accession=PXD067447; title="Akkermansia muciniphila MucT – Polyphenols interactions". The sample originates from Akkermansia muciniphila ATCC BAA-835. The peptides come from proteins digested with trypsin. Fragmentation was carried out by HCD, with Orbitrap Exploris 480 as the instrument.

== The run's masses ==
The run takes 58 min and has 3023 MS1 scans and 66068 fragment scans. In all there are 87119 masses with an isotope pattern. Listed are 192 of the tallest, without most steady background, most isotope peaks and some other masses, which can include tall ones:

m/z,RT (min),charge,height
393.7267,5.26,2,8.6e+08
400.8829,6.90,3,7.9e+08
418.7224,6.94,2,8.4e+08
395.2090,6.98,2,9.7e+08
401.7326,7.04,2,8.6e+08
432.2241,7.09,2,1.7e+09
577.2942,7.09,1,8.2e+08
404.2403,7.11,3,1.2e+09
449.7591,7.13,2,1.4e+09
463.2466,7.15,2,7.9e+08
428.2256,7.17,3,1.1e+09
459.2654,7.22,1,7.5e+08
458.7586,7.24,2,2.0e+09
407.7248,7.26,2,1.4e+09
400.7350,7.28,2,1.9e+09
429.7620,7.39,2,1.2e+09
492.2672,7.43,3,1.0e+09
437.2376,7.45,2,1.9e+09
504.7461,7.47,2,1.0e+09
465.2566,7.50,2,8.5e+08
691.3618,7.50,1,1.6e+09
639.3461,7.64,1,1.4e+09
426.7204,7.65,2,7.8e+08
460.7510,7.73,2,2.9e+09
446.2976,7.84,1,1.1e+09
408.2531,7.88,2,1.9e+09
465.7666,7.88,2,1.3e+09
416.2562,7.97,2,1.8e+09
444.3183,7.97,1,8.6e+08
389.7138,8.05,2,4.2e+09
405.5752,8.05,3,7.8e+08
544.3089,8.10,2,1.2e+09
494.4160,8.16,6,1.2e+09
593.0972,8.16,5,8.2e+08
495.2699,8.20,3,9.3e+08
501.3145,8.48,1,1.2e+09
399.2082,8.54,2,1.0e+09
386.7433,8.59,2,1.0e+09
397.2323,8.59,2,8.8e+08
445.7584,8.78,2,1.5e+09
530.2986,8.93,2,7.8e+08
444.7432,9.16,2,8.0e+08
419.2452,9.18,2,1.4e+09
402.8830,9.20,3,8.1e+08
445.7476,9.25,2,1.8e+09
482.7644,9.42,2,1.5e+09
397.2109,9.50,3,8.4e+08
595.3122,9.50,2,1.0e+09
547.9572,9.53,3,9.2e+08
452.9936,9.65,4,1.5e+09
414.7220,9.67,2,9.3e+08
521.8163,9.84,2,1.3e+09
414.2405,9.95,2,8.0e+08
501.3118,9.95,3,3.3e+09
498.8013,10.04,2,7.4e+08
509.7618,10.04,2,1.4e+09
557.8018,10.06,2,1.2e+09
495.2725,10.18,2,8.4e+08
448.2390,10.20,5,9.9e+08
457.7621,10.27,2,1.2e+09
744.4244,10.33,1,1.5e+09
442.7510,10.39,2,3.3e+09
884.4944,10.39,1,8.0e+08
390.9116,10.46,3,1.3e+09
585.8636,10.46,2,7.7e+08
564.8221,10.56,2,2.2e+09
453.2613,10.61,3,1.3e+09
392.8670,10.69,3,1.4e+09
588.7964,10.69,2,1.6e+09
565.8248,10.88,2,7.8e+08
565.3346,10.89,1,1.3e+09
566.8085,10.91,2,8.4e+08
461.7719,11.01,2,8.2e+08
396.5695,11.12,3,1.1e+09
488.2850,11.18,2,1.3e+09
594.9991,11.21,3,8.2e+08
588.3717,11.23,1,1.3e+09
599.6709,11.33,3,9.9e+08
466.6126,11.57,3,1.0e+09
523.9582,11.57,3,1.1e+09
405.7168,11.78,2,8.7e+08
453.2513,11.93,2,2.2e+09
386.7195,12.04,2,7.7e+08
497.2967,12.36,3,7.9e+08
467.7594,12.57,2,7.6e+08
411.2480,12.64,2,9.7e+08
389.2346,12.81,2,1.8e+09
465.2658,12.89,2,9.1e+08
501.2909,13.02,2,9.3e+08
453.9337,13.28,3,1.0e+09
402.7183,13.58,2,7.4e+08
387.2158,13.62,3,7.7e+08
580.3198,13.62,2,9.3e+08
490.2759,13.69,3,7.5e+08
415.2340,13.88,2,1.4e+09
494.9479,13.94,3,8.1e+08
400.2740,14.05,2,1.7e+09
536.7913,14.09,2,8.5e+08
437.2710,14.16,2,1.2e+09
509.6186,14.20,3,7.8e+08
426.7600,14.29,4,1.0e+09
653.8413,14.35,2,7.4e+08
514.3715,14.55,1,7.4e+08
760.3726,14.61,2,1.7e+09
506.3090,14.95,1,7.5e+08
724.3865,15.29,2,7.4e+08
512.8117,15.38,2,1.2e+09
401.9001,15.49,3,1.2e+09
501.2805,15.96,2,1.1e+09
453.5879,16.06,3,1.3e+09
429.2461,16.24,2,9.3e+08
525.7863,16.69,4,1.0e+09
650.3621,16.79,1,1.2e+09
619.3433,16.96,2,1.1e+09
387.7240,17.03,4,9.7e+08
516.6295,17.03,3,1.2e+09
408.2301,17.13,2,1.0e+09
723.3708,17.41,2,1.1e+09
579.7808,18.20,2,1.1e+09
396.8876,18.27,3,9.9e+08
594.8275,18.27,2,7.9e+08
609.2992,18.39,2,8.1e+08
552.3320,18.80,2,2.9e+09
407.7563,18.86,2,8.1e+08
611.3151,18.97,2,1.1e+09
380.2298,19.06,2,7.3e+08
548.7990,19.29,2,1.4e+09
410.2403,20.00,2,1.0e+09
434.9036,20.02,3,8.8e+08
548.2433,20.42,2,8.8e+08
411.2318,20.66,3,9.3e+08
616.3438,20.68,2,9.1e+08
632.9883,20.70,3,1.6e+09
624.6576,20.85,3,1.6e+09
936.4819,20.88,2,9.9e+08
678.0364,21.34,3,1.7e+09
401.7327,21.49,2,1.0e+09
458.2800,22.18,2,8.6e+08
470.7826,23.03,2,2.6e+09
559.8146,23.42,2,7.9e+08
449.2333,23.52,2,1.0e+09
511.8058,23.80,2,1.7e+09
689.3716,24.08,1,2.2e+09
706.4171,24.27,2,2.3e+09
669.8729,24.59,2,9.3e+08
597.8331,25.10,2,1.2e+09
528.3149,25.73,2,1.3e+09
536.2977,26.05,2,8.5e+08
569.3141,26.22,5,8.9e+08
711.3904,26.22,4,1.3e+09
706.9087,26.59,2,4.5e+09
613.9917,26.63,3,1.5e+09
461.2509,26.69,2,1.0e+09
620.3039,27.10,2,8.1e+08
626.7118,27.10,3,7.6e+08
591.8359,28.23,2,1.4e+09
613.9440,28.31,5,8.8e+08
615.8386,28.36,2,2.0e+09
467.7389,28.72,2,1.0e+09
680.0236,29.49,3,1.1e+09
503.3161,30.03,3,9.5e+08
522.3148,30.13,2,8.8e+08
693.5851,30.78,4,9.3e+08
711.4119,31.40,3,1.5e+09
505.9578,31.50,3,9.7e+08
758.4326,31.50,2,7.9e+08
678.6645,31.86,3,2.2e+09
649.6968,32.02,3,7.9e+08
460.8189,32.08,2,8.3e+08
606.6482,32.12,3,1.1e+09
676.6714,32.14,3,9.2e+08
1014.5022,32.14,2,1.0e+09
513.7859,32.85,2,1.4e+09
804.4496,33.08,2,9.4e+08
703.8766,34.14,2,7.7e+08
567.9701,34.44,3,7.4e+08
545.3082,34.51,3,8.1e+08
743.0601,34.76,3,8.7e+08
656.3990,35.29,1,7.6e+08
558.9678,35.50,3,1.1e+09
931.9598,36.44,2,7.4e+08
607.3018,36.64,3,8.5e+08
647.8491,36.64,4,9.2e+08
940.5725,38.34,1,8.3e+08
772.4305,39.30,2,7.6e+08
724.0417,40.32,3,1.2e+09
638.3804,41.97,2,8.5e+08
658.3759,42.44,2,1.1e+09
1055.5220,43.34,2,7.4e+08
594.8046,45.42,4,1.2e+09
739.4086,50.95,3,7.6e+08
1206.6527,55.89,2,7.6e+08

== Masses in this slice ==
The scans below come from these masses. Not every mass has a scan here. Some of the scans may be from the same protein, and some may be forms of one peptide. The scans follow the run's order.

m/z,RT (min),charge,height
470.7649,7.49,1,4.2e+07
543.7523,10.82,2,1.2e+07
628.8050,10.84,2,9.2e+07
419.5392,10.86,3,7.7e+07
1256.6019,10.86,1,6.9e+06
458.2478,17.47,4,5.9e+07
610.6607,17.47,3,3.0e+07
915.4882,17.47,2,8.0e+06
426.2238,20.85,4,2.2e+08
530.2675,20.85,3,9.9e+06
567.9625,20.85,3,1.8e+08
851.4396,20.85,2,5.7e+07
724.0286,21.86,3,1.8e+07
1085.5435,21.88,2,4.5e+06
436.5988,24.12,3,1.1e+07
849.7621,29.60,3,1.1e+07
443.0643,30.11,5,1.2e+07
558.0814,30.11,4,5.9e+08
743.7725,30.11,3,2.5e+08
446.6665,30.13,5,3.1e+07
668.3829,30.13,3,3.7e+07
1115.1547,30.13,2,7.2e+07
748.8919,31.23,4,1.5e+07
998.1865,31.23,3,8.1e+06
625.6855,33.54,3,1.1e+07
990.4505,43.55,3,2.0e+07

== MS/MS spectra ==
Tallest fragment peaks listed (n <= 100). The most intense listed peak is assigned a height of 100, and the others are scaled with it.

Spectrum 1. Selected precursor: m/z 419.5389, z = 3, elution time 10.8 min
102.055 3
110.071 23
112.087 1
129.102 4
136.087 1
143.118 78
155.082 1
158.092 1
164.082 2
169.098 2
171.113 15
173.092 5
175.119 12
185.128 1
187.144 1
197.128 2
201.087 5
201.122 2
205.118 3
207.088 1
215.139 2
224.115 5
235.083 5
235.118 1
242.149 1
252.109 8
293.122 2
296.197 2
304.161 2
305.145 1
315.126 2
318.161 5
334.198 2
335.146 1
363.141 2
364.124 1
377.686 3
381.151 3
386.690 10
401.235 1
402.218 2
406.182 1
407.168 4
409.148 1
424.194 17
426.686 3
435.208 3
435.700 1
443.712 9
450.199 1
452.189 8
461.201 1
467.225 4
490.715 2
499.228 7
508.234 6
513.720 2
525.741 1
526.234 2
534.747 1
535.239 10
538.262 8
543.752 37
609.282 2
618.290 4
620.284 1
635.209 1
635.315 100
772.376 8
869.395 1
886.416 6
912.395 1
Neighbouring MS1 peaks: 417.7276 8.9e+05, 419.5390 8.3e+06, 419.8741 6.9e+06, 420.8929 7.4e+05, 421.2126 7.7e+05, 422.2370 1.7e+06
Rank 1: GLAENHPAYER
Confidence: 99%
Interpreted peaks: 102.055: E immonium, 110.071: H immonium, 112.087: R-NH3 immonium, 143.118: a2, 158.092: y1-NH3, 169.098: internal-PA, 171.113: b2, 173.092: internal-AE-CO, 175.119: y1, 185.128: internal-LA, 201.087: internal-AE, 224.115: internal-NH-CO, 235.118: internal-HP, 242.149: b3, 252.109: internal-NH, 304.161: y2, 318.161: y5^2, 363.141: internal-ENH-H2O, 377.686: y6-H2O^2, 381.151: internal-ENH, 386.690: y6^2, 443.712: y7^2, 450.199: y3-NH3, 452.189: internal-AENH, 461.201: internal-PAYE, 467.225: y3, 499.228: y8-H2O^2, 508.234: y8^2, 534.747: y9-H2O^2, 535.239: y9-NH3^2, 538.262: y4, 543.752: y9^2, 618.290: y5-NH3, 635.315: y5, 772.376: y6, 869.395: y7-NH3, 886.416: y7

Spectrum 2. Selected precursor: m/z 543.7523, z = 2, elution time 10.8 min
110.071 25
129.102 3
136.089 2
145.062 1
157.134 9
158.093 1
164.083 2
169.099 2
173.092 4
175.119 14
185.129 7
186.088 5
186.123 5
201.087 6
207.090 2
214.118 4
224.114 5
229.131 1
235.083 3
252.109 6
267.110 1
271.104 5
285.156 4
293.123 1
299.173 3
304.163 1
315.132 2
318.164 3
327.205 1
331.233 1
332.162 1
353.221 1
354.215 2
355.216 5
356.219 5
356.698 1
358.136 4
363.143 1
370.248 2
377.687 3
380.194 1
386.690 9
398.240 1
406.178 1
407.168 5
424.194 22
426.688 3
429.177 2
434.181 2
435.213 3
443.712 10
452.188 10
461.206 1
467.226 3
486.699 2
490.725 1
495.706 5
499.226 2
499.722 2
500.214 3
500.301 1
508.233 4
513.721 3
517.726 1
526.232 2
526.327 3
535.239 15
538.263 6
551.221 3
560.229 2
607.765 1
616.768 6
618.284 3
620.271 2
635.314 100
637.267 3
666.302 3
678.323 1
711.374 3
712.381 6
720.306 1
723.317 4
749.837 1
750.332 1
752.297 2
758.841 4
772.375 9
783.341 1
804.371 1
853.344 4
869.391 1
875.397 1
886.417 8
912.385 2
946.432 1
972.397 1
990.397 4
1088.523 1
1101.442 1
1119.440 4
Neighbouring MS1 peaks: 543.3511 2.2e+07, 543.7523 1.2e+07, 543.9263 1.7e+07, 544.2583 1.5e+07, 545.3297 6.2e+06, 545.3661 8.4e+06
Against scan 1, this peptide measures about 170.10 Da lighter. The peaks in common include scan 1's y4, y5, y5^2, y6, y6^2, y7, y7^2 and y8^2.
Rank 1: AENHPAYER
Confidence: 99%
Interpreted peaks: 110.071: H immonium, 158.093: y1-NH3, 169.099: internal-PA, 173.092: a2, 175.119: y1, 201.087: b2, 224.114: internal-NH-CO, 252.109: internal-NH, 304.163: y2, 315.132: b3, 318.164: y5^2, 332.162: internal-PAY, 377.687: y6-H2O^2, 386.690: y6^2, 424.194: a4, 434.181: b4-H2O, 443.712: y7^2, 452.188: b4, 461.206: internal-PAYE, 467.226: y3, 499.226: y8-H2O^2, 499.722: y8-NH3^2, 508.233: y8^2, 535.239: parent-NH3^2, 538.263: y4, 618.284: y5-NH3, 635.314: y5, 772.375: y6, 783.341: b7, 869.391: y7-NH3, 886.417: y7, 912.385: b8

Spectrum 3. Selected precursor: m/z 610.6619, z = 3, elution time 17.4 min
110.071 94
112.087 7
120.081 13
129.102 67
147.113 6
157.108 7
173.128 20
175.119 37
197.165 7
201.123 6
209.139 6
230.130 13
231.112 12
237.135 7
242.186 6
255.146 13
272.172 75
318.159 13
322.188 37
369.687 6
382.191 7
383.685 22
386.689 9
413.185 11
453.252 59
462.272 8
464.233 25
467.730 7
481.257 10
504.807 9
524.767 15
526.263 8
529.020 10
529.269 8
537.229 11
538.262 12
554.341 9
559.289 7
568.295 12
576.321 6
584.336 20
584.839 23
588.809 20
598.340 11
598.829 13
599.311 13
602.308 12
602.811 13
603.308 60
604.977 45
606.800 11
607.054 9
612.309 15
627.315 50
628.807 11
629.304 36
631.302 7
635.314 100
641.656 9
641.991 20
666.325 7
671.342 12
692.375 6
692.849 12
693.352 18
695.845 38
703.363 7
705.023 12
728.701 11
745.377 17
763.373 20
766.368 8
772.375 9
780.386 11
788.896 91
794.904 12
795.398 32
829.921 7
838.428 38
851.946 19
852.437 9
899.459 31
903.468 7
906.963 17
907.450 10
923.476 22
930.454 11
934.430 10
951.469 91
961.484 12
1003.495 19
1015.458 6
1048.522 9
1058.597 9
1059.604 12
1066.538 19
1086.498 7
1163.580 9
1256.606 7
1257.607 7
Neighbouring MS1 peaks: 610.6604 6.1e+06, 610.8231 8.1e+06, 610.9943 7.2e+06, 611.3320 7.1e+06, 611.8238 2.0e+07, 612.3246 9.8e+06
Against scan 1, this peptide measures about 573.37 Da heavier. Recurring here: that scan's y1, y4, y5, y5^2, y6 and y6^2. Shifted by that mass, divided by the ion's charge: scan 1's y8^2 to 794.904 (y14^2 here).
Rank 1: KLGFKGLAENHPAYER
Confidence: 99%
Interpreted peaks: 110.071: H immonium, 112.087: R-NH3 immonium, 120.081: F immonium, 157.108: y1-H2O, 175.119: y1, 242.186: b2, 318.159: y5^2, 386.689: y6^2, 538.262: y4, 598.340: b11^2, 604.977: parent-NH3^3, 628.807: y11^2, 635.314: y5, 692.849: y12^2, 693.352: y12^2+i, 772.375: y6, 794.904: y14^2, 1015.458: y8, 1058.597: b10, 1059.604: b10+i, 1086.498: y9, 1256.606: y11, 1257.607: y11+i

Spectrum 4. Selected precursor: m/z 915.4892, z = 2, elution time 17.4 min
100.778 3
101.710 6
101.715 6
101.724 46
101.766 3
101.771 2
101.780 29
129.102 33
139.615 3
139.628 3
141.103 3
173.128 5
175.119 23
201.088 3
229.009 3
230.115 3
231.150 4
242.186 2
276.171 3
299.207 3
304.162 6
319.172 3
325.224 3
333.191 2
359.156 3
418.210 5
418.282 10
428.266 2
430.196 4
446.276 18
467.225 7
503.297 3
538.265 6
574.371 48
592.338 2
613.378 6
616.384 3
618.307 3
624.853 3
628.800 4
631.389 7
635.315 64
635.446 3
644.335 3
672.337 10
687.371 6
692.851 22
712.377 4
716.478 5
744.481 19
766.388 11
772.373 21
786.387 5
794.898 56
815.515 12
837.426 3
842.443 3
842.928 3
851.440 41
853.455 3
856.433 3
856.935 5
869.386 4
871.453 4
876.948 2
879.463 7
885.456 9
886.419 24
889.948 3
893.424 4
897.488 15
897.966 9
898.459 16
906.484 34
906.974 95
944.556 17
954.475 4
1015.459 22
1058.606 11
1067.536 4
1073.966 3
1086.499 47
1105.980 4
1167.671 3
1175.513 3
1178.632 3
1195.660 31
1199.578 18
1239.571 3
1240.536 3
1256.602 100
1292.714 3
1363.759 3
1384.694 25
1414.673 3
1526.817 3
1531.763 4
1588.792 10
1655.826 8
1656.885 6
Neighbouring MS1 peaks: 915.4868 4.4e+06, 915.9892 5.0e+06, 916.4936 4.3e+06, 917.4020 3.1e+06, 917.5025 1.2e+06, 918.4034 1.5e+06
The same neutral mass as scan 3, in a different charge state and at about the same time. The peaks in common include scan 3's y5, y6, y8, y9, y11, y11^2, y12^2 and y14^2.
Rank 1: KLGFKGLAENHPAYER
Confidence: 99%
Interpreted peaks: 175.119: y1, 201.088: internal-AE, 242.186: b2, 276.171: internal-FK, 299.207: b3, 304.162: y2, 333.191: internal-GFK, 418.282: a4, 428.266: b4-H2O, 446.276: b4, 467.225: y3, 538.265: y4, 574.371: b5, 613.378: b6-H2O, 628.800: y11^2, 631.389: b6, 635.315: y5, 692.851: y12^2, 716.478: a7, 744.481: b7, 766.388: y13^2, 772.373: y6, 786.387: y14-NH3^2, 794.898: y14^2, 815.515: b8, 842.443: y15-H2O^2, 842.928: y15-NH3^2, 851.440: y15^2, 869.386: y7-NH3, 886.419: y7, 906.484: parent-H2O^2, 906.974: parent-NH3^2, 944.556: b9, 1015.459: y8, 1058.606: b10, 1086.499: y9, 1167.671: a11, 1178.632: b11-NH3, 1195.660: b11, 1199.578: y10, 1239.571: y11-NH3, 1256.602: y11, 1292.714: b12, 1363.759: b13, 1384.694: y12, 1526.817: b14, 1531.763: y13, 1588.792: y14

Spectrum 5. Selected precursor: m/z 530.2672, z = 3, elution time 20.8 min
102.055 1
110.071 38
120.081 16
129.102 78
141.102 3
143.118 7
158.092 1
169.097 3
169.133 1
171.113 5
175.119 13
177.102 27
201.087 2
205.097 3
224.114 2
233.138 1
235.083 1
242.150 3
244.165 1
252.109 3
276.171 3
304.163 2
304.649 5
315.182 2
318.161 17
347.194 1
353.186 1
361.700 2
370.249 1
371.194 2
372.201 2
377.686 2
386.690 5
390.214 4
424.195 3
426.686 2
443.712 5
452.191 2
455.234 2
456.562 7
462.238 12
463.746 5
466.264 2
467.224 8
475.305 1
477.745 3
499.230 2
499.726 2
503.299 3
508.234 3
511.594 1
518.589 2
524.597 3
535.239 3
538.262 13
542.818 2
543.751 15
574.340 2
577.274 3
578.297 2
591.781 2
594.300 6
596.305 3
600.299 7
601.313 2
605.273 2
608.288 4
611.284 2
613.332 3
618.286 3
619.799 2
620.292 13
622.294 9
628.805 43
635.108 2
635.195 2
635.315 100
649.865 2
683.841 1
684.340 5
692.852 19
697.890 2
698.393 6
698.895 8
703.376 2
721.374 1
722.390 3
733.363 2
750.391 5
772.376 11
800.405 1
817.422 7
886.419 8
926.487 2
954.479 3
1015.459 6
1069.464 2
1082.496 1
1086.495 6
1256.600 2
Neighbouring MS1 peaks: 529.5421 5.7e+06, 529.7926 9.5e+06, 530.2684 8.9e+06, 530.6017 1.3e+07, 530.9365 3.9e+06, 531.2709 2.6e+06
Relative to scan 4, this peptide measures about 241.18 Da lighter. Shared peaks include that scan's y5, y6, y7, y8, y9, y11, y11^2 and y12^2. Shifted by that mass: that scan's b4 to 205.097 (b2 here), b6 to 390.214 (b4 here), b7 to 503.299 (b5 here), b8 to 574.340 (b6 here), b9 to 703.376 (b7 here).
Rank 1: GFKGLAENHPAYER
Confidence: 99%
Interpreted peaks: 102.055: E immonium, 110.071: H immonium, 120.081: F immonium, 141.102: internal-PA-CO, 143.118: internal-GL-CO, 158.092: y1-NH3, 169.097: internal-PA, 171.113: internal-GL, 175.119: y1, 177.102: a2, 201.087: internal-AE, 205.097: b2, 224.114: internal-NH-CO, 242.150: internal-GLA, 252.109: internal-NH, 276.171: internal-FK, 304.163: y2, 315.182: b3-H2O, 318.161: y5^2, 371.194: internal-GLAE, 372.201: b4-H2O, 377.686: y6-H2O^2, 386.690: y6^2, 390.214: b4, 443.712: y7^2, 452.191: internal-AENH, 462.238: y12^3, 467.224: y3, 475.305: a5, 477.745: b9^2, 499.230: y8-H2O^2, 503.299: b5, 508.234: y8^2, 524.597: parent-NH3^3, 535.239: y9-NH3^2, 538.262: y4, 543.751: y9^2, 574.340: b6, 591.781: y10-NH3^2, 600.299: y10^2, 618.286: y5-NH3, 619.799: y11-H2O^2, 620.292: y11-NH3^2, 628.805: y11^2, 635.315: y5, 683.841: y12-H2O^2, 684.340: y12-NH3^2, 692.852: y12^2, 703.376: b7, 772.376: y6, 817.422: b8, 886.419: y7, 926.487: a9, 954.479: b9, 1015.459: y8, 1069.464: y9-NH3, 1086.495: y9, 1256.600: y11

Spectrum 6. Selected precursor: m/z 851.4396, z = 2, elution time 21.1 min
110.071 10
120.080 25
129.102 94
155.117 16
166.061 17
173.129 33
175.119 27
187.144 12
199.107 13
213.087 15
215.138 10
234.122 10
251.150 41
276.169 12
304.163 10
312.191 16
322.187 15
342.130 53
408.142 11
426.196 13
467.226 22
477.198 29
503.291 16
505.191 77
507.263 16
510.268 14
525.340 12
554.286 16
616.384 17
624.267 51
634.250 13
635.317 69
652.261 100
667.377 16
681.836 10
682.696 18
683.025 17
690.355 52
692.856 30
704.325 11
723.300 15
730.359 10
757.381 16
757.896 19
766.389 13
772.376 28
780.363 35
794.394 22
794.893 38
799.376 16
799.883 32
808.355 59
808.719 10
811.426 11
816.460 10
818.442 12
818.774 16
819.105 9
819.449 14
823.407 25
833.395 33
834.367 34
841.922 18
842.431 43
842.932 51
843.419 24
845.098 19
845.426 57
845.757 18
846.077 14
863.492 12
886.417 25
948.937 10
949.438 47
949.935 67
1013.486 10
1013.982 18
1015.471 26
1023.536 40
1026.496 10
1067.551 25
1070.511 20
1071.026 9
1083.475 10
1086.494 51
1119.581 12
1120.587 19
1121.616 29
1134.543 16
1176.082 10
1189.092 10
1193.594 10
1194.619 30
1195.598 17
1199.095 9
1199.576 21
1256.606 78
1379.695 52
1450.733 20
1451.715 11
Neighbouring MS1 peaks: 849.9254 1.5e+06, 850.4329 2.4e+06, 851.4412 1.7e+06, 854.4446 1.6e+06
Relative to scan 5, this peptide measures about 113.08 Da heavier. The two peak together, so the shorter may have broken off the longer in the ion source. Shared peaks include that scan's y3, y5, y6, y7, y8, y9, y11 and y12^2. Moved by the same mass: scan 5's b4 to 503.291 (b5 here), b5 to 616.384 (b6 here), b7 to 816.460 (b8 here), b9 to 1067.551 (b10 here).
Rank 1: LGFKGLAENHPAYER
Confidence: 99%
Interpreted peaks: 110.071: H immonium, 120.080: F immonium, 175.119: y1, 304.163: y2, 467.226: y3, 503.291: b5, 616.384: b6, 635.317: y5, 692.856: y12^2, 757.381: y13-H2O^2, 766.389: y13^2, 772.376: y6, 794.893: y14^2, 816.460: b8, 842.431: parent-H2O^2, 842.932: parent-NH3^2, 886.417: y7, 1015.471: y8, 1067.551: b10, 1086.494: y9, 1199.576: y10, 1256.606: y11

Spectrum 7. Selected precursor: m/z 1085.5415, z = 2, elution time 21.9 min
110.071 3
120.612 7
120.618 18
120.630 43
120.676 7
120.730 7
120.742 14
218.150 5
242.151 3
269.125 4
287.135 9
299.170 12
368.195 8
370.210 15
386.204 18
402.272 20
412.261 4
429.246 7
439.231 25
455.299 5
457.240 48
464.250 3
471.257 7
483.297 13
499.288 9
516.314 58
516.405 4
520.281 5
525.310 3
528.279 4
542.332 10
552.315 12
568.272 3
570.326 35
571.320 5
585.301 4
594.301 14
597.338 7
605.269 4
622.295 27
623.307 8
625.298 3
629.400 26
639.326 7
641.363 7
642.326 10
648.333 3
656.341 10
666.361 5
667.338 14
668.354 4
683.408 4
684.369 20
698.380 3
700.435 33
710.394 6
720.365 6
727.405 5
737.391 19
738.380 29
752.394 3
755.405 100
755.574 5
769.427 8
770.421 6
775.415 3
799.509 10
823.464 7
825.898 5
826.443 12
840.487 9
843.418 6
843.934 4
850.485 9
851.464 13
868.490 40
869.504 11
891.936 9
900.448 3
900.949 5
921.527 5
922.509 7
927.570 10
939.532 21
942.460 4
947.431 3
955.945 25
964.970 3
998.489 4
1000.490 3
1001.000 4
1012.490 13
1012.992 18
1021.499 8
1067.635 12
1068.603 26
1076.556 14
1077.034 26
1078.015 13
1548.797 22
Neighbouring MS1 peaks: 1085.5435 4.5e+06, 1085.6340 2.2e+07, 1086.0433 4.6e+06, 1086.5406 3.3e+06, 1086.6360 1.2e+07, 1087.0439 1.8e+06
Compared with scan 1, this peptide measures about 913.47 Da heavier. Recurring here: that scan's b3. Moved by the same mass, divided by the ion's charge: that scan's y5 to 1548.797 (y13 here), y6^2 to 843.418 (y14^2 here), y7^2 to 900.448 (y15^2 here), y8^2 to 964.970 (y16^2 here), y9^2 to 1000.490 (y17^2 here).
Rank 1: GLAENHPAYERGNIQMELK
Confidence: 90%
Interpreted peaks: 110.071: H immonium, 242.151: b3, 520.281: y4, 594.301: a6, 605.269: b6-NH3, 622.295: b6, 648.333: y5, 825.898: b15^2, 843.418: y14^2, 891.936: y15-NH3^2, 900.448: y15^2, 900.949: y15^2+i, 947.431: b17-NH3^2, 955.945: b17^2, 964.970: y16^2, 1000.490: y17^2, 1001.000: y17^2+i, 1012.490: b18^2, 1012.992: b18^2+i, 1077.034: parent-NH3^2, 1548.797: y13

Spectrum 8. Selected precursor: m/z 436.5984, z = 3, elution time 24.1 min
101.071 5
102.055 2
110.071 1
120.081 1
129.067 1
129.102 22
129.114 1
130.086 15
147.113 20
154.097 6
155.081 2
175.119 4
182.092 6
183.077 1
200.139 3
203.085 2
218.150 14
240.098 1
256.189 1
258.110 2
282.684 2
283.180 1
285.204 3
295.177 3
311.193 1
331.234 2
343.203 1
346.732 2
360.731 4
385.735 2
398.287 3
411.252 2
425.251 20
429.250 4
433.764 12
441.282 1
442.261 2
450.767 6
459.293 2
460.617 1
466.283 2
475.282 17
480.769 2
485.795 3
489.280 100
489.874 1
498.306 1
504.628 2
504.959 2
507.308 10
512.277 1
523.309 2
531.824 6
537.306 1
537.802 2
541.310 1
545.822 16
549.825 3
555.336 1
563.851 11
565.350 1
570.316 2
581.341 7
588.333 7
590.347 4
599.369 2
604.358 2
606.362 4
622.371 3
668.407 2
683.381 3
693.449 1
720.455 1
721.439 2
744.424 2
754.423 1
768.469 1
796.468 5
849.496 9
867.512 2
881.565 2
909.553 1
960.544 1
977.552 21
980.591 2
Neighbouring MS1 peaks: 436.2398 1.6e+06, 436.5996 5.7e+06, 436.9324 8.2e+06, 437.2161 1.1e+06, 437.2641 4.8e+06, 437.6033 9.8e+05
Rank 1: unidentified

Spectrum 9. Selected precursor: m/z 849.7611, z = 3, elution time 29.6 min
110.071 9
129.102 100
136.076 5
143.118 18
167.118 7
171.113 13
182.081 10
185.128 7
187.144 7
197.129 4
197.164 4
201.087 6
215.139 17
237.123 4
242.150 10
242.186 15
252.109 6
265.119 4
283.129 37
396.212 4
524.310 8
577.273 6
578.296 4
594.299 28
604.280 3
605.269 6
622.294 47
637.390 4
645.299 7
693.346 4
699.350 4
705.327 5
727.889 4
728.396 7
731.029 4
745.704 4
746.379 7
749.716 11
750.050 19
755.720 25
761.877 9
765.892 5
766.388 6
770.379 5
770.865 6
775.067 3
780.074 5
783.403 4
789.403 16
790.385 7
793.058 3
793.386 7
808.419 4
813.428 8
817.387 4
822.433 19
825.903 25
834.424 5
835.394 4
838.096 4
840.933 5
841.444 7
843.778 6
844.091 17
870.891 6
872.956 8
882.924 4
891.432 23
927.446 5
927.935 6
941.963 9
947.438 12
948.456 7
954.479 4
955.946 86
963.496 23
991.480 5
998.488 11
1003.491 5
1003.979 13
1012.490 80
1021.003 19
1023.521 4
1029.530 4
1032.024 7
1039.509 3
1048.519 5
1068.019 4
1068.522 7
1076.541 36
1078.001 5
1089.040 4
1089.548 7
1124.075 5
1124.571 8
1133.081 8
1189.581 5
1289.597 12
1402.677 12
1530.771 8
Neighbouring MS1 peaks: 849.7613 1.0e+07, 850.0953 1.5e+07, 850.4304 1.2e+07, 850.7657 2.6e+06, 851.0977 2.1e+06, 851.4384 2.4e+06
Relative to scan 7, this peptide measures about 377.19 Da heavier. Recurring here: scan 7's b3, b6, b15^2, b17^2 and b18^2. Moved by the same mass, divided by the ion's charge: that scan's y14^2 to 1032.024 (y17^2 here), y15^2 to 1089.040 (y18^2 here).
Rank 1: GLAENHPAYERGNIQMELKITY
Confidence: 99%
Interpreted peaks: 110.071: H immonium, 136.076: Y immonium, 143.118: a2, 171.113: b2, 182.081: y1, 185.128: internal-LA, 187.144: internal-IT-CO, 197.129: internal-IT-H2O, 201.087: internal-AE, 215.139: internal-IT, 242.150: b3, 242.186: internal-LK, 252.109: internal-NH, 265.119: y2-H2O, 283.129: y2, 396.212: y3, 524.310: y4, 594.299: a6, 604.280: b6-H2O, 605.269: b6-NH3, 622.294: b6, 637.390: y5, 705.327: b13^2, 761.877: b14^2, 789.403: y13-NH3^2, 790.385: b8, 793.058: y20^3, 793.386: y20^3+i, 817.387: b15-NH3^2, 825.903: b15^2, 844.091: parent-NH3^3, 891.432: b16^2, 947.438: b17-NH3^2, 954.479: y16-H2O^2, 955.946: b17^2, 963.496: y16^2, 1003.491: b18-H2O^2, 1003.979: b18-NH3^2, 1012.490: b18^2, 1023.521: y17-NH3^2, 1032.024: y17^2, 1068.019: b19-NH3^2, 1068.522: b19-NH3^2+i, 1076.541: b19^2, 1089.040: y18^2, 1089.548: y18^2+i, 1124.075: b20-H2O^2, 1124.571: b20-NH3^2, 1133.081: b20^2

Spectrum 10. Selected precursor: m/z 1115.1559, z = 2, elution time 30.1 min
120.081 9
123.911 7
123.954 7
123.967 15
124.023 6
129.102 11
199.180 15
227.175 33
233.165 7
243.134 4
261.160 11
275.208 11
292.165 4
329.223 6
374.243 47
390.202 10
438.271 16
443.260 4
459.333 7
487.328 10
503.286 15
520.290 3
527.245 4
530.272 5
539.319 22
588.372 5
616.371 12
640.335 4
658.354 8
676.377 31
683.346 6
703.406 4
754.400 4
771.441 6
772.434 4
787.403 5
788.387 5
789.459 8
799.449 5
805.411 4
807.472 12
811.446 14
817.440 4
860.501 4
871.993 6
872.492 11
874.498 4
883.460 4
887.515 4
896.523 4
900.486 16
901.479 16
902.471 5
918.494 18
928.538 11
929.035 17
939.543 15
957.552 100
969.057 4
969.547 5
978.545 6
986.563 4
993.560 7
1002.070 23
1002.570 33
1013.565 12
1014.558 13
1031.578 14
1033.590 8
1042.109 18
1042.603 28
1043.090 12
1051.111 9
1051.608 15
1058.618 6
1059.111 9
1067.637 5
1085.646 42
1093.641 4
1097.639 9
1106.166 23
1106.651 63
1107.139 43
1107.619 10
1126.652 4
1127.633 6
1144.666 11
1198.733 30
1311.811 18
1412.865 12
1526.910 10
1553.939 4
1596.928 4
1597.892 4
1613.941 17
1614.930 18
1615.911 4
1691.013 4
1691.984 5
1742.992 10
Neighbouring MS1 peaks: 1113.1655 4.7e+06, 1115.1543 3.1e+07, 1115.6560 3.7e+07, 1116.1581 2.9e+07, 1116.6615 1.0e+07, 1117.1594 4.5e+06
Rank 1: ILFLESNTLLKPAIHTYKK
Confidence: 99%
Interpreted peaks: 120.081: F immonium, 129.102: y1-H2O, 199.180: a2, 227.175: b2, 233.165: internal-LF-CO, 243.134: internal-LE, 261.160: internal-LF, 275.208: y2, 292.165: internal-YK, 374.243: b3, 390.202: internal-FLE, 438.271: y3, 459.333: a4, 487.328: b4, 503.286: internal-LFLE, 520.290: internal-PAIHT, 530.272: internal-HTYK, 539.319: y4, 588.372: a5, 616.371: b5, 676.377: y5, 703.406: b6, 772.434: y6-NH3, 789.459: y6, 807.472: y14^2, 817.440: b7, 860.501: y7, 871.993: y15^2, 872.492: y15^2+i, 887.515: b16-H2O^2, 896.523: b16^2, 900.486: b8-H2O, 918.494: b8, 928.538: y16^2, 929.035: y16^2+i, 939.543: y8-H2O, 957.552: y8, 969.057: b17-H2O^2, 969.547: b17-NH3^2, 993.560: y17-NH3^2, 1002.070: y17^2, 1002.570: y17^2+i, 1013.565: b9-H2O, 1014.558: b9-NH3, 1031.578: b9, 1033.590: b18-NH3^2, 1042.109: b18^2, 1042.603: b18^2+i, 1058.618: y18^2, 1067.637: y9-H2O, 1085.646: y9, 1106.651: parent-NH3^2, 1126.652: b10-H2O, 1127.633: b10-NH3, 1144.666: b10, 1198.733: y10, 1311.811: y11, 1412.865: y12, 1526.910: y13, 1553.939: b14, 1596.928: y14-NH3, 1613.941: y14, 1742.992: y15

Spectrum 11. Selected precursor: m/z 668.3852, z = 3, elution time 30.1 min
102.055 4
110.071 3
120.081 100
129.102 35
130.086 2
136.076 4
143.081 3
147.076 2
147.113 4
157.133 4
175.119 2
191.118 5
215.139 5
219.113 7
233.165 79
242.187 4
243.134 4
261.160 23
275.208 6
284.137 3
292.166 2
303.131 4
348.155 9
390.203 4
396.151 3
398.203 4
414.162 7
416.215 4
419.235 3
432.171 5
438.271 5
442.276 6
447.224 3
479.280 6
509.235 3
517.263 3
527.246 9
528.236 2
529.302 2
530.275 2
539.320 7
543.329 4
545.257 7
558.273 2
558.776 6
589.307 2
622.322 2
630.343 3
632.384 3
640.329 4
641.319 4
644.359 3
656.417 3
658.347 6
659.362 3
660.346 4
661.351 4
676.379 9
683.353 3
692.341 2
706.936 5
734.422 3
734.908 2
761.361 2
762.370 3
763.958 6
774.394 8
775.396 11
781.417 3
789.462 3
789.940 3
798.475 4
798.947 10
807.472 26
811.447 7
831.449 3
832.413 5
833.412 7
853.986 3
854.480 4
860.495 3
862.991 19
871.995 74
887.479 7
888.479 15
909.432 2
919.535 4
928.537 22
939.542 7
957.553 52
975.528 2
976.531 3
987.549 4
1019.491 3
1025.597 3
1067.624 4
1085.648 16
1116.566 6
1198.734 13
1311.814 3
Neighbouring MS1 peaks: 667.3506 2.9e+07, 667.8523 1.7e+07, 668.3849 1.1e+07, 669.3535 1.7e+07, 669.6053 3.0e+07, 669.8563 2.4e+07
Against scan 10, this peptide measures about 226.16 Da lighter. The two peak together, so the shorter may have broken off the longer in the ion source. Recurring here: scan 10's y7, y8, y9, y10, y11, y14^2, y15^2 and y16^2. Moved by the same mass: that scan's b4 to 261.160 (b2 here), b5 to 390.203 (b3 here).
Rank 1: FLESNTLLKPAIHTYKK
Confidence: 99%
Interpreted peaks: 102.055: E immonium, 110.071: H immonium, 120.081: F immonium, 129.102: y1-H2O, 130.086: y1-NH3, 136.076: Y immonium, 147.113: y1, 215.139: internal-TL, 233.165: a2, 242.187: internal-LK, 243.134: internal-LE, 261.160: b2, 275.208: y2, 292.166: internal-YK, 303.131: internal-SNT, 390.203: b3, 416.215: internal-SNTL, 432.171: internal-ESNT, 438.271: y3, 479.280: y8^2, 530.275: internal-HTYK, 539.320: y4, 543.329: y9^2, 656.417: y11^2, 676.379: y5, 683.353: internal-PAIHTY, 706.936: y12^2, 763.958: y13^2, 789.462: y6, 798.475: y14-H2O^2, 807.472: y14^2, 860.495: y7, 862.991: y15-H2O^2, 871.995: y15^2, 919.535: y16-H2O^2, 928.537: y16^2, 939.542: y8-H2O, 957.553: y8, 1085.648: y9, 1198.734: y10, 1311.814: y11

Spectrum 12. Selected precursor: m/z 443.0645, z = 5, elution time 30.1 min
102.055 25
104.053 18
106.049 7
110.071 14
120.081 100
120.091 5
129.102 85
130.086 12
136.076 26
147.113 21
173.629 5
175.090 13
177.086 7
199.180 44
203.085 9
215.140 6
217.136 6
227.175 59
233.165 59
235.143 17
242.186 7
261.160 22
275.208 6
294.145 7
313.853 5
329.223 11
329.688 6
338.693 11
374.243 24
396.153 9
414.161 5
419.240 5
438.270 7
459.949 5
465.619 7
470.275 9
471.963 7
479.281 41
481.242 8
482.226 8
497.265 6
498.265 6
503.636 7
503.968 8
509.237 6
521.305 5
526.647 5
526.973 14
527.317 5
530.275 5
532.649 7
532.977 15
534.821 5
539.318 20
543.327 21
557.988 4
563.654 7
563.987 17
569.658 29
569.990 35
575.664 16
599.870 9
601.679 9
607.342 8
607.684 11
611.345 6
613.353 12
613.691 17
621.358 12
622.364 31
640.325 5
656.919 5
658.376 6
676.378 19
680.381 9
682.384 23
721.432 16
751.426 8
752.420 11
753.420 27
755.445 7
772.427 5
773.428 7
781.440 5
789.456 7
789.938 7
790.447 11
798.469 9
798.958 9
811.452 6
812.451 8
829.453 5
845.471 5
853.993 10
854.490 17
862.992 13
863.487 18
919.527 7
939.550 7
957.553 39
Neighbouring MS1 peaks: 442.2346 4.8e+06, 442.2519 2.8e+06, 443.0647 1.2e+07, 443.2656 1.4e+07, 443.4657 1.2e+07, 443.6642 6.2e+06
Rank 1: not identified

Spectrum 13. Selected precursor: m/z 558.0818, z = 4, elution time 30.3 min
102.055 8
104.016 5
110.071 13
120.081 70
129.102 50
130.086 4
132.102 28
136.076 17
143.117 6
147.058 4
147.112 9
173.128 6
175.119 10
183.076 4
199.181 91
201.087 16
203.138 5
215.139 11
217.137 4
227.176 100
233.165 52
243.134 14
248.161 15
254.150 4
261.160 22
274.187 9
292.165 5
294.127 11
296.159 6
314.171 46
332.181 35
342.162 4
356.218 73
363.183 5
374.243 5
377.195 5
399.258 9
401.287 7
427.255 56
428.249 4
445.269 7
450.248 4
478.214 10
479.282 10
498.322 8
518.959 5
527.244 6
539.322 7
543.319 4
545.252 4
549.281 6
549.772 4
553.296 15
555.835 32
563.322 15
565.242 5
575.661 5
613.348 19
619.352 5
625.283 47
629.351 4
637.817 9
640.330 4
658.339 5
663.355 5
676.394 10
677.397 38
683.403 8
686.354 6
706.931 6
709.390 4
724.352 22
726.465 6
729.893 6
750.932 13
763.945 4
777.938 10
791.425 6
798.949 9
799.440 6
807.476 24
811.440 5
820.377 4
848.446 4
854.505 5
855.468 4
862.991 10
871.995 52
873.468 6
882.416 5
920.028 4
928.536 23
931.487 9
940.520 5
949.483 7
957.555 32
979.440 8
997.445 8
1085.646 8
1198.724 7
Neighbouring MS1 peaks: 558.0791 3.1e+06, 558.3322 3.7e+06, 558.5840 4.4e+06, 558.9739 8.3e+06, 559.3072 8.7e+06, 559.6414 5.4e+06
The same neutral mass as scan 10, in a different charge state and at about the same time. Recurring here: scan 10's b3, y4, y8, y9, y10, y14^2, y15^2 and y16^2.
Rank 1: ILFLESNTLLKPAIHTYKK
Confidence: 99%
Interpreted peaks: 102.055: E immonium, 110.071: H immonium, 120.081: F immonium, 129.102: y1-H2O, 130.086: y1-NH3, 136.076: Y immonium, 147.112: y1, 199.181: a2, 227.176: b2, 261.160: y4-H2O^2, 374.243: b3, 479.282: y8^2, 539.322: y4, 543.319: y9^2, 619.352: y16^3, 676.394: b12-H2O^2, 706.931: y12^2, 763.945: y13^2, 798.949: y14-NH3^2, 799.440: b7-H2O, 807.476: y14^2, 862.991: y15-H2O^2, 871.995: y15^2, 920.028: y16-NH3^2, 928.536: y16^2, 940.520: y8-NH3, 957.555: y8, 1085.646: y9, 1198.724: y10
Another precursor seems to contribute: YKGTLLDGTVFDDTK, charge 3, m/z 558.29; its peaks: 248.161: y2, 292.165: b2, 478.214: y4, 563.322: b5, 625.283: y5, 724.352: y6, 791.425: b7, 848.446: b8, 882.416: y8, 997.445: y9

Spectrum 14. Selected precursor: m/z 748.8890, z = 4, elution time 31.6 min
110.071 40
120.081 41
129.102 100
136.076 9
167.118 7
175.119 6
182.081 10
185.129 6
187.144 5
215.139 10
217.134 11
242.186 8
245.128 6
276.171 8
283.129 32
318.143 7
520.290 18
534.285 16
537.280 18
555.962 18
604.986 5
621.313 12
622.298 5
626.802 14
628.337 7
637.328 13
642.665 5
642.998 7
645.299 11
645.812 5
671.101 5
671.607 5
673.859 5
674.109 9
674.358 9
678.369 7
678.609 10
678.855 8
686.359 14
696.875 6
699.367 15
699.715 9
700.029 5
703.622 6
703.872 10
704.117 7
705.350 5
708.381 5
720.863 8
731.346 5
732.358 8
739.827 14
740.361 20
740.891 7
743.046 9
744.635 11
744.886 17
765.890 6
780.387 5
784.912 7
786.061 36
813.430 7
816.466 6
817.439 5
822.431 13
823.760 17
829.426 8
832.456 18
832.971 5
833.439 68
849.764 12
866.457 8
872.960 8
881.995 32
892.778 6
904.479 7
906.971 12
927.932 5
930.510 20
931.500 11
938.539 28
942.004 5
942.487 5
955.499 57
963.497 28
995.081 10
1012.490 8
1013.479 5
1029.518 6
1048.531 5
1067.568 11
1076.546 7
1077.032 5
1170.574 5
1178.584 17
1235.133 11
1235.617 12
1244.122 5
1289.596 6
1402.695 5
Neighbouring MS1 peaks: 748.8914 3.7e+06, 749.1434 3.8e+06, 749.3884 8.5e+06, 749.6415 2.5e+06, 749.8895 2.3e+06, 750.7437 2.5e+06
Relative to scan 9, the neutral mass is about 445.27 Da heavier. The peaks in common include scan 9's y1, y2 and y16^2. Moved by the same mass, divided by the ion's charge: scan 9's b6 to 1067.568 (b10 here), b15^2 to 1048.531 (b19^2 here), b17^2 to 1178.584 (b21^2 here), b18^2 to 1235.133 (b22^2 here).
Rank 1: LGFKGLAENHPAYERGNIQMELKITY
Confidence: 90%
Interpreted peaks: 110.071: H immonium, 120.081: F immonium, 136.076: Y immonium, 182.081: y1, 283.129: y2, 534.285: b10^2, 642.665: y16^3, 642.998: y16^3+i, 699.367: b19^3, 743.046: b20^3, 744.635: parent-NH3^4, 744.886: parent-NH3^4+i, 786.061: b21^3, 816.466: b8, 823.760: b22^3, 833.439: b15-H2O^2, 849.764: y22^3, 866.457: b23^3, 930.510: b9, 963.497: y16^2, 1048.531: b19^2, 1067.568: b10, 1178.584: b21^2, 1235.133: b22^2, 1235.617: y10-NH3, 1402.695: y24-H2O^2

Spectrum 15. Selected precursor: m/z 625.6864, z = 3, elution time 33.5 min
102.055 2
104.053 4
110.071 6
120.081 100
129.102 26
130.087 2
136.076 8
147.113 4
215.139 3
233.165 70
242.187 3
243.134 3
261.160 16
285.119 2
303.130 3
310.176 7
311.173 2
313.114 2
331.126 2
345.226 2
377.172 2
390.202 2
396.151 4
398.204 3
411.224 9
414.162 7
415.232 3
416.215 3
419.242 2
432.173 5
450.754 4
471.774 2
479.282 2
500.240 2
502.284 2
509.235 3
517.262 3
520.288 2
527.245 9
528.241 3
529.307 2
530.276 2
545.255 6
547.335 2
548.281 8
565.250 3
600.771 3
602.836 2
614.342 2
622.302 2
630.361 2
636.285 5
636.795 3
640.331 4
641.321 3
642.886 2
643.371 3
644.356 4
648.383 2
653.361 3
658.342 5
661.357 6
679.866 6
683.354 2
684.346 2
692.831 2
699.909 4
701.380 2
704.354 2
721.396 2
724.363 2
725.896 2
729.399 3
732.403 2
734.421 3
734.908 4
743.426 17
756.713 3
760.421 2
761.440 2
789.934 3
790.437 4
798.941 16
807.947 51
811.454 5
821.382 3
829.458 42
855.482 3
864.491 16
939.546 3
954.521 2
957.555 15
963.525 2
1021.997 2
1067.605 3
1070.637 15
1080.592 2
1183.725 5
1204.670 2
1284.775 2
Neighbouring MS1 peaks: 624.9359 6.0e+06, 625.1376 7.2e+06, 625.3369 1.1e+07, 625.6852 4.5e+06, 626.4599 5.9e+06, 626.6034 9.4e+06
Relative to scan 11, the neutral mass is about 128.10 Da lighter. Recurring here: scan 11's b2, b3 and y1. Shifted by that mass: that scan's y3 to 310.176 (y2 here), y4 to 411.224 (y3 here), y5 to 548.281 (y4 here), y7 to 732.403 (y6 here), y8 to 829.458 (y7 here).
Rank 1: FLESNTLLKPAIHTYK
Confidence: 99%
Interpreted peaks: 102.055: E immonium, 110.071: H immonium, 120.081: F immonium, 129.102: y1-H2O, 130.087: y1-NH3, 136.076: Y immonium, 147.113: y1, 215.139: internal-TL, 233.165: a2, 242.187: internal-LK, 243.134: internal-LE, 261.160: b2, 285.119: internal-SNT-H2O, 303.130: internal-SNT, 310.176: y2, 313.114: internal-ESN-H2O, 331.126: internal-ESN, 390.202: b3, 411.224: y3, 415.232: y7^2, 416.215: internal-SNTL, 419.242: internal-PAIH, 432.173: internal-ESNT, 479.282: y8^2, 520.288: internal-PAIHT, 530.276: y4-H2O, 548.281: y4, 642.886: y11^2, 683.354: internal-PAIHTY, 699.909: y12^2, 732.403: y6, 734.421: y13-H2O^2, 734.908: y13-NH3^2, 743.426: y13^2, 798.941: y14-H2O^2, 807.947: y14^2, 811.454: y7-H2O, 829.458: y7, 855.482: y15-H2O^2, 864.491: y15^2, 939.546: y8-H2O, 957.555: y8, 1070.637: y9, 1183.725: y10, 1284.775: y11

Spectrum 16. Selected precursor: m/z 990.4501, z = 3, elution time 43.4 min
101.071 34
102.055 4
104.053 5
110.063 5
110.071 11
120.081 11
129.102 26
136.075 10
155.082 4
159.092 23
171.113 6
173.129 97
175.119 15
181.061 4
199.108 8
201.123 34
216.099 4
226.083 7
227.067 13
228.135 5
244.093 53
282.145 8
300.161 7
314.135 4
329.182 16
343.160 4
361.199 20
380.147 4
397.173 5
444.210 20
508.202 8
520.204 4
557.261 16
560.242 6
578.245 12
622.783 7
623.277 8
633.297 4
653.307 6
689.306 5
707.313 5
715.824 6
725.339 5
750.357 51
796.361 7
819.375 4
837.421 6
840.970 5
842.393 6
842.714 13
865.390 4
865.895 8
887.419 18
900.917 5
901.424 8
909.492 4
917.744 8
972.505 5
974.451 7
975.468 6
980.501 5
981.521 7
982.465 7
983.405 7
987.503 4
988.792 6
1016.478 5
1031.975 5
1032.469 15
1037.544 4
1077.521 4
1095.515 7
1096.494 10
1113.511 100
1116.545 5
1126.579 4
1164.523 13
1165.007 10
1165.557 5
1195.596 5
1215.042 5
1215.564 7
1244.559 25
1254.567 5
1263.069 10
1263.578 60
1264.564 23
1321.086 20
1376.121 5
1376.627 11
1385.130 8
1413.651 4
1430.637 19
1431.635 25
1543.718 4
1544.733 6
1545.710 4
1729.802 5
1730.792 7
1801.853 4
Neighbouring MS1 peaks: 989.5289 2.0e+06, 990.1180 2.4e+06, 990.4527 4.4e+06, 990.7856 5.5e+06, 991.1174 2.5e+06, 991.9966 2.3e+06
Rank 1: no reliable match

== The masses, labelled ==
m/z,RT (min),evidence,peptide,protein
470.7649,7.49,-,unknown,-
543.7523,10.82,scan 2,AENHPAYER,"Transcriptional regulator, MarR family with acetyltransferase activity (B2UQD2)"
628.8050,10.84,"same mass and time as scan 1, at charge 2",GLAENHPAYER,"Transcriptional regulator, MarR family with acetyltransferase activity (B2UQD2)"
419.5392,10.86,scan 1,GLAENHPAYER,"Transcriptional regulator, MarR family with acetyltransferase activity (B2UQD2)"
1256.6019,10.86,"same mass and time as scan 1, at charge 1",GLAENHPAYER,"Transcriptional regulator, MarR family with acetyltransferase activity (B2UQD2)"
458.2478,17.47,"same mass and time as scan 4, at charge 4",KLGFKGLAENHPAYER,"Transcriptional regulator, MarR family with acetyltransferase activity (B2UQD2)"
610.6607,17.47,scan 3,KLGFKGLAENHPAYER,"Transcriptional regulator, MarR family with acetyltransferase activity (B2UQD2)"
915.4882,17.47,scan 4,KLGFKGLAENHPAYER,"Transcriptional regulator, MarR family with acetyltransferase activity (B2UQD2)"
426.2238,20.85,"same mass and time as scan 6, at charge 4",LGFKGLAENHPAYER,"Transcriptional regulator, MarR family with acetyltransferase activity (B2UQD2)"
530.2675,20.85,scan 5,GFKGLAENHPAYER,"Transcriptional regulator, MarR family with acetyltransferase activity (B2UQD2)"
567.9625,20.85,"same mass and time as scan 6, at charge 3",LGFKGLAENHPAYER,"Transcriptional regulator, MarR family with acetyltransferase activity (B2UQD2)"
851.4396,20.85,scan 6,LGFKGLAENHPAYER,"Transcriptional regulator, MarR family with acetyltransferase activity (B2UQD2)"
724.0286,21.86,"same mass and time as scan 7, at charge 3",GLAENHPAYERGNIQMELK,"Transcriptional regulator, MarR family with acetyltransferase activity (B2UQD2)"
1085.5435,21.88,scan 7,GLAENHPAYERGNIQMELK,"Transcriptional regulator, MarR family with acetyltransferase activity (B2UQD2)"
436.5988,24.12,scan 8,unknown,-
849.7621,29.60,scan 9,GLAENHPAYERGNIQMELKITY,"Transcriptional regulator, MarR family with acetyltransferase activity (B2UQD2)"
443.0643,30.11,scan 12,unknown,-
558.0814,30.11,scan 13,ILFLESNTLLKPAIHTYKK,"Transcriptional regulator, MarR family with acetyltransferase activity (B2UQD2)"
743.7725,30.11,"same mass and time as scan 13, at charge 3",ILFLESNTLLKPAIHTYKK,"Transcriptional regulator, MarR family with acetyltransferase activity (B2UQD2)"
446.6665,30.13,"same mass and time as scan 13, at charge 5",ILFLESNTLLKPAIHTYKK,"Transcriptional regulator, MarR family with acetyltransferase activity (B2UQD2)"
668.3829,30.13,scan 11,FLESNTLLKPAIHTYKK,"Transcriptional regulator, MarR family with acetyltransferase activity (B2UQD2)"
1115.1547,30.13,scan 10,ILFLESNTLLKPAIHTYKK,"Transcriptional regulator, MarR family with acetyltransferase activity (B2UQD2)"
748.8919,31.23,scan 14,LGFKGLAENHPAYERGNIQMELKITY,"Transcriptional regulator, MarR family with acetyltransferase activity (B2UQD2)"
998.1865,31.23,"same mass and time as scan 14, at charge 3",LGFKGLAENHPAYERGNIQMELKITY,"Transcriptional regulator, MarR family with acetyltransferase activity (B2UQD2)"
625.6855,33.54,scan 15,FLESNTLLKPAIHTYK,"Transcriptional regulator, MarR family with acetyltransferase activity (B2UQD2)"
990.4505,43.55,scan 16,unknown,-

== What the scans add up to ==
- Scans 1, 2, 3, 4, 5, 6, 7, 9, 10, 11, 13, 14 and 15: 11 peptides of Transcriptional regulator, MarR family with acetyltransferase activity (Amuc_0834, B2UQD2). These scans cover residues 274-318 of its 318 residues.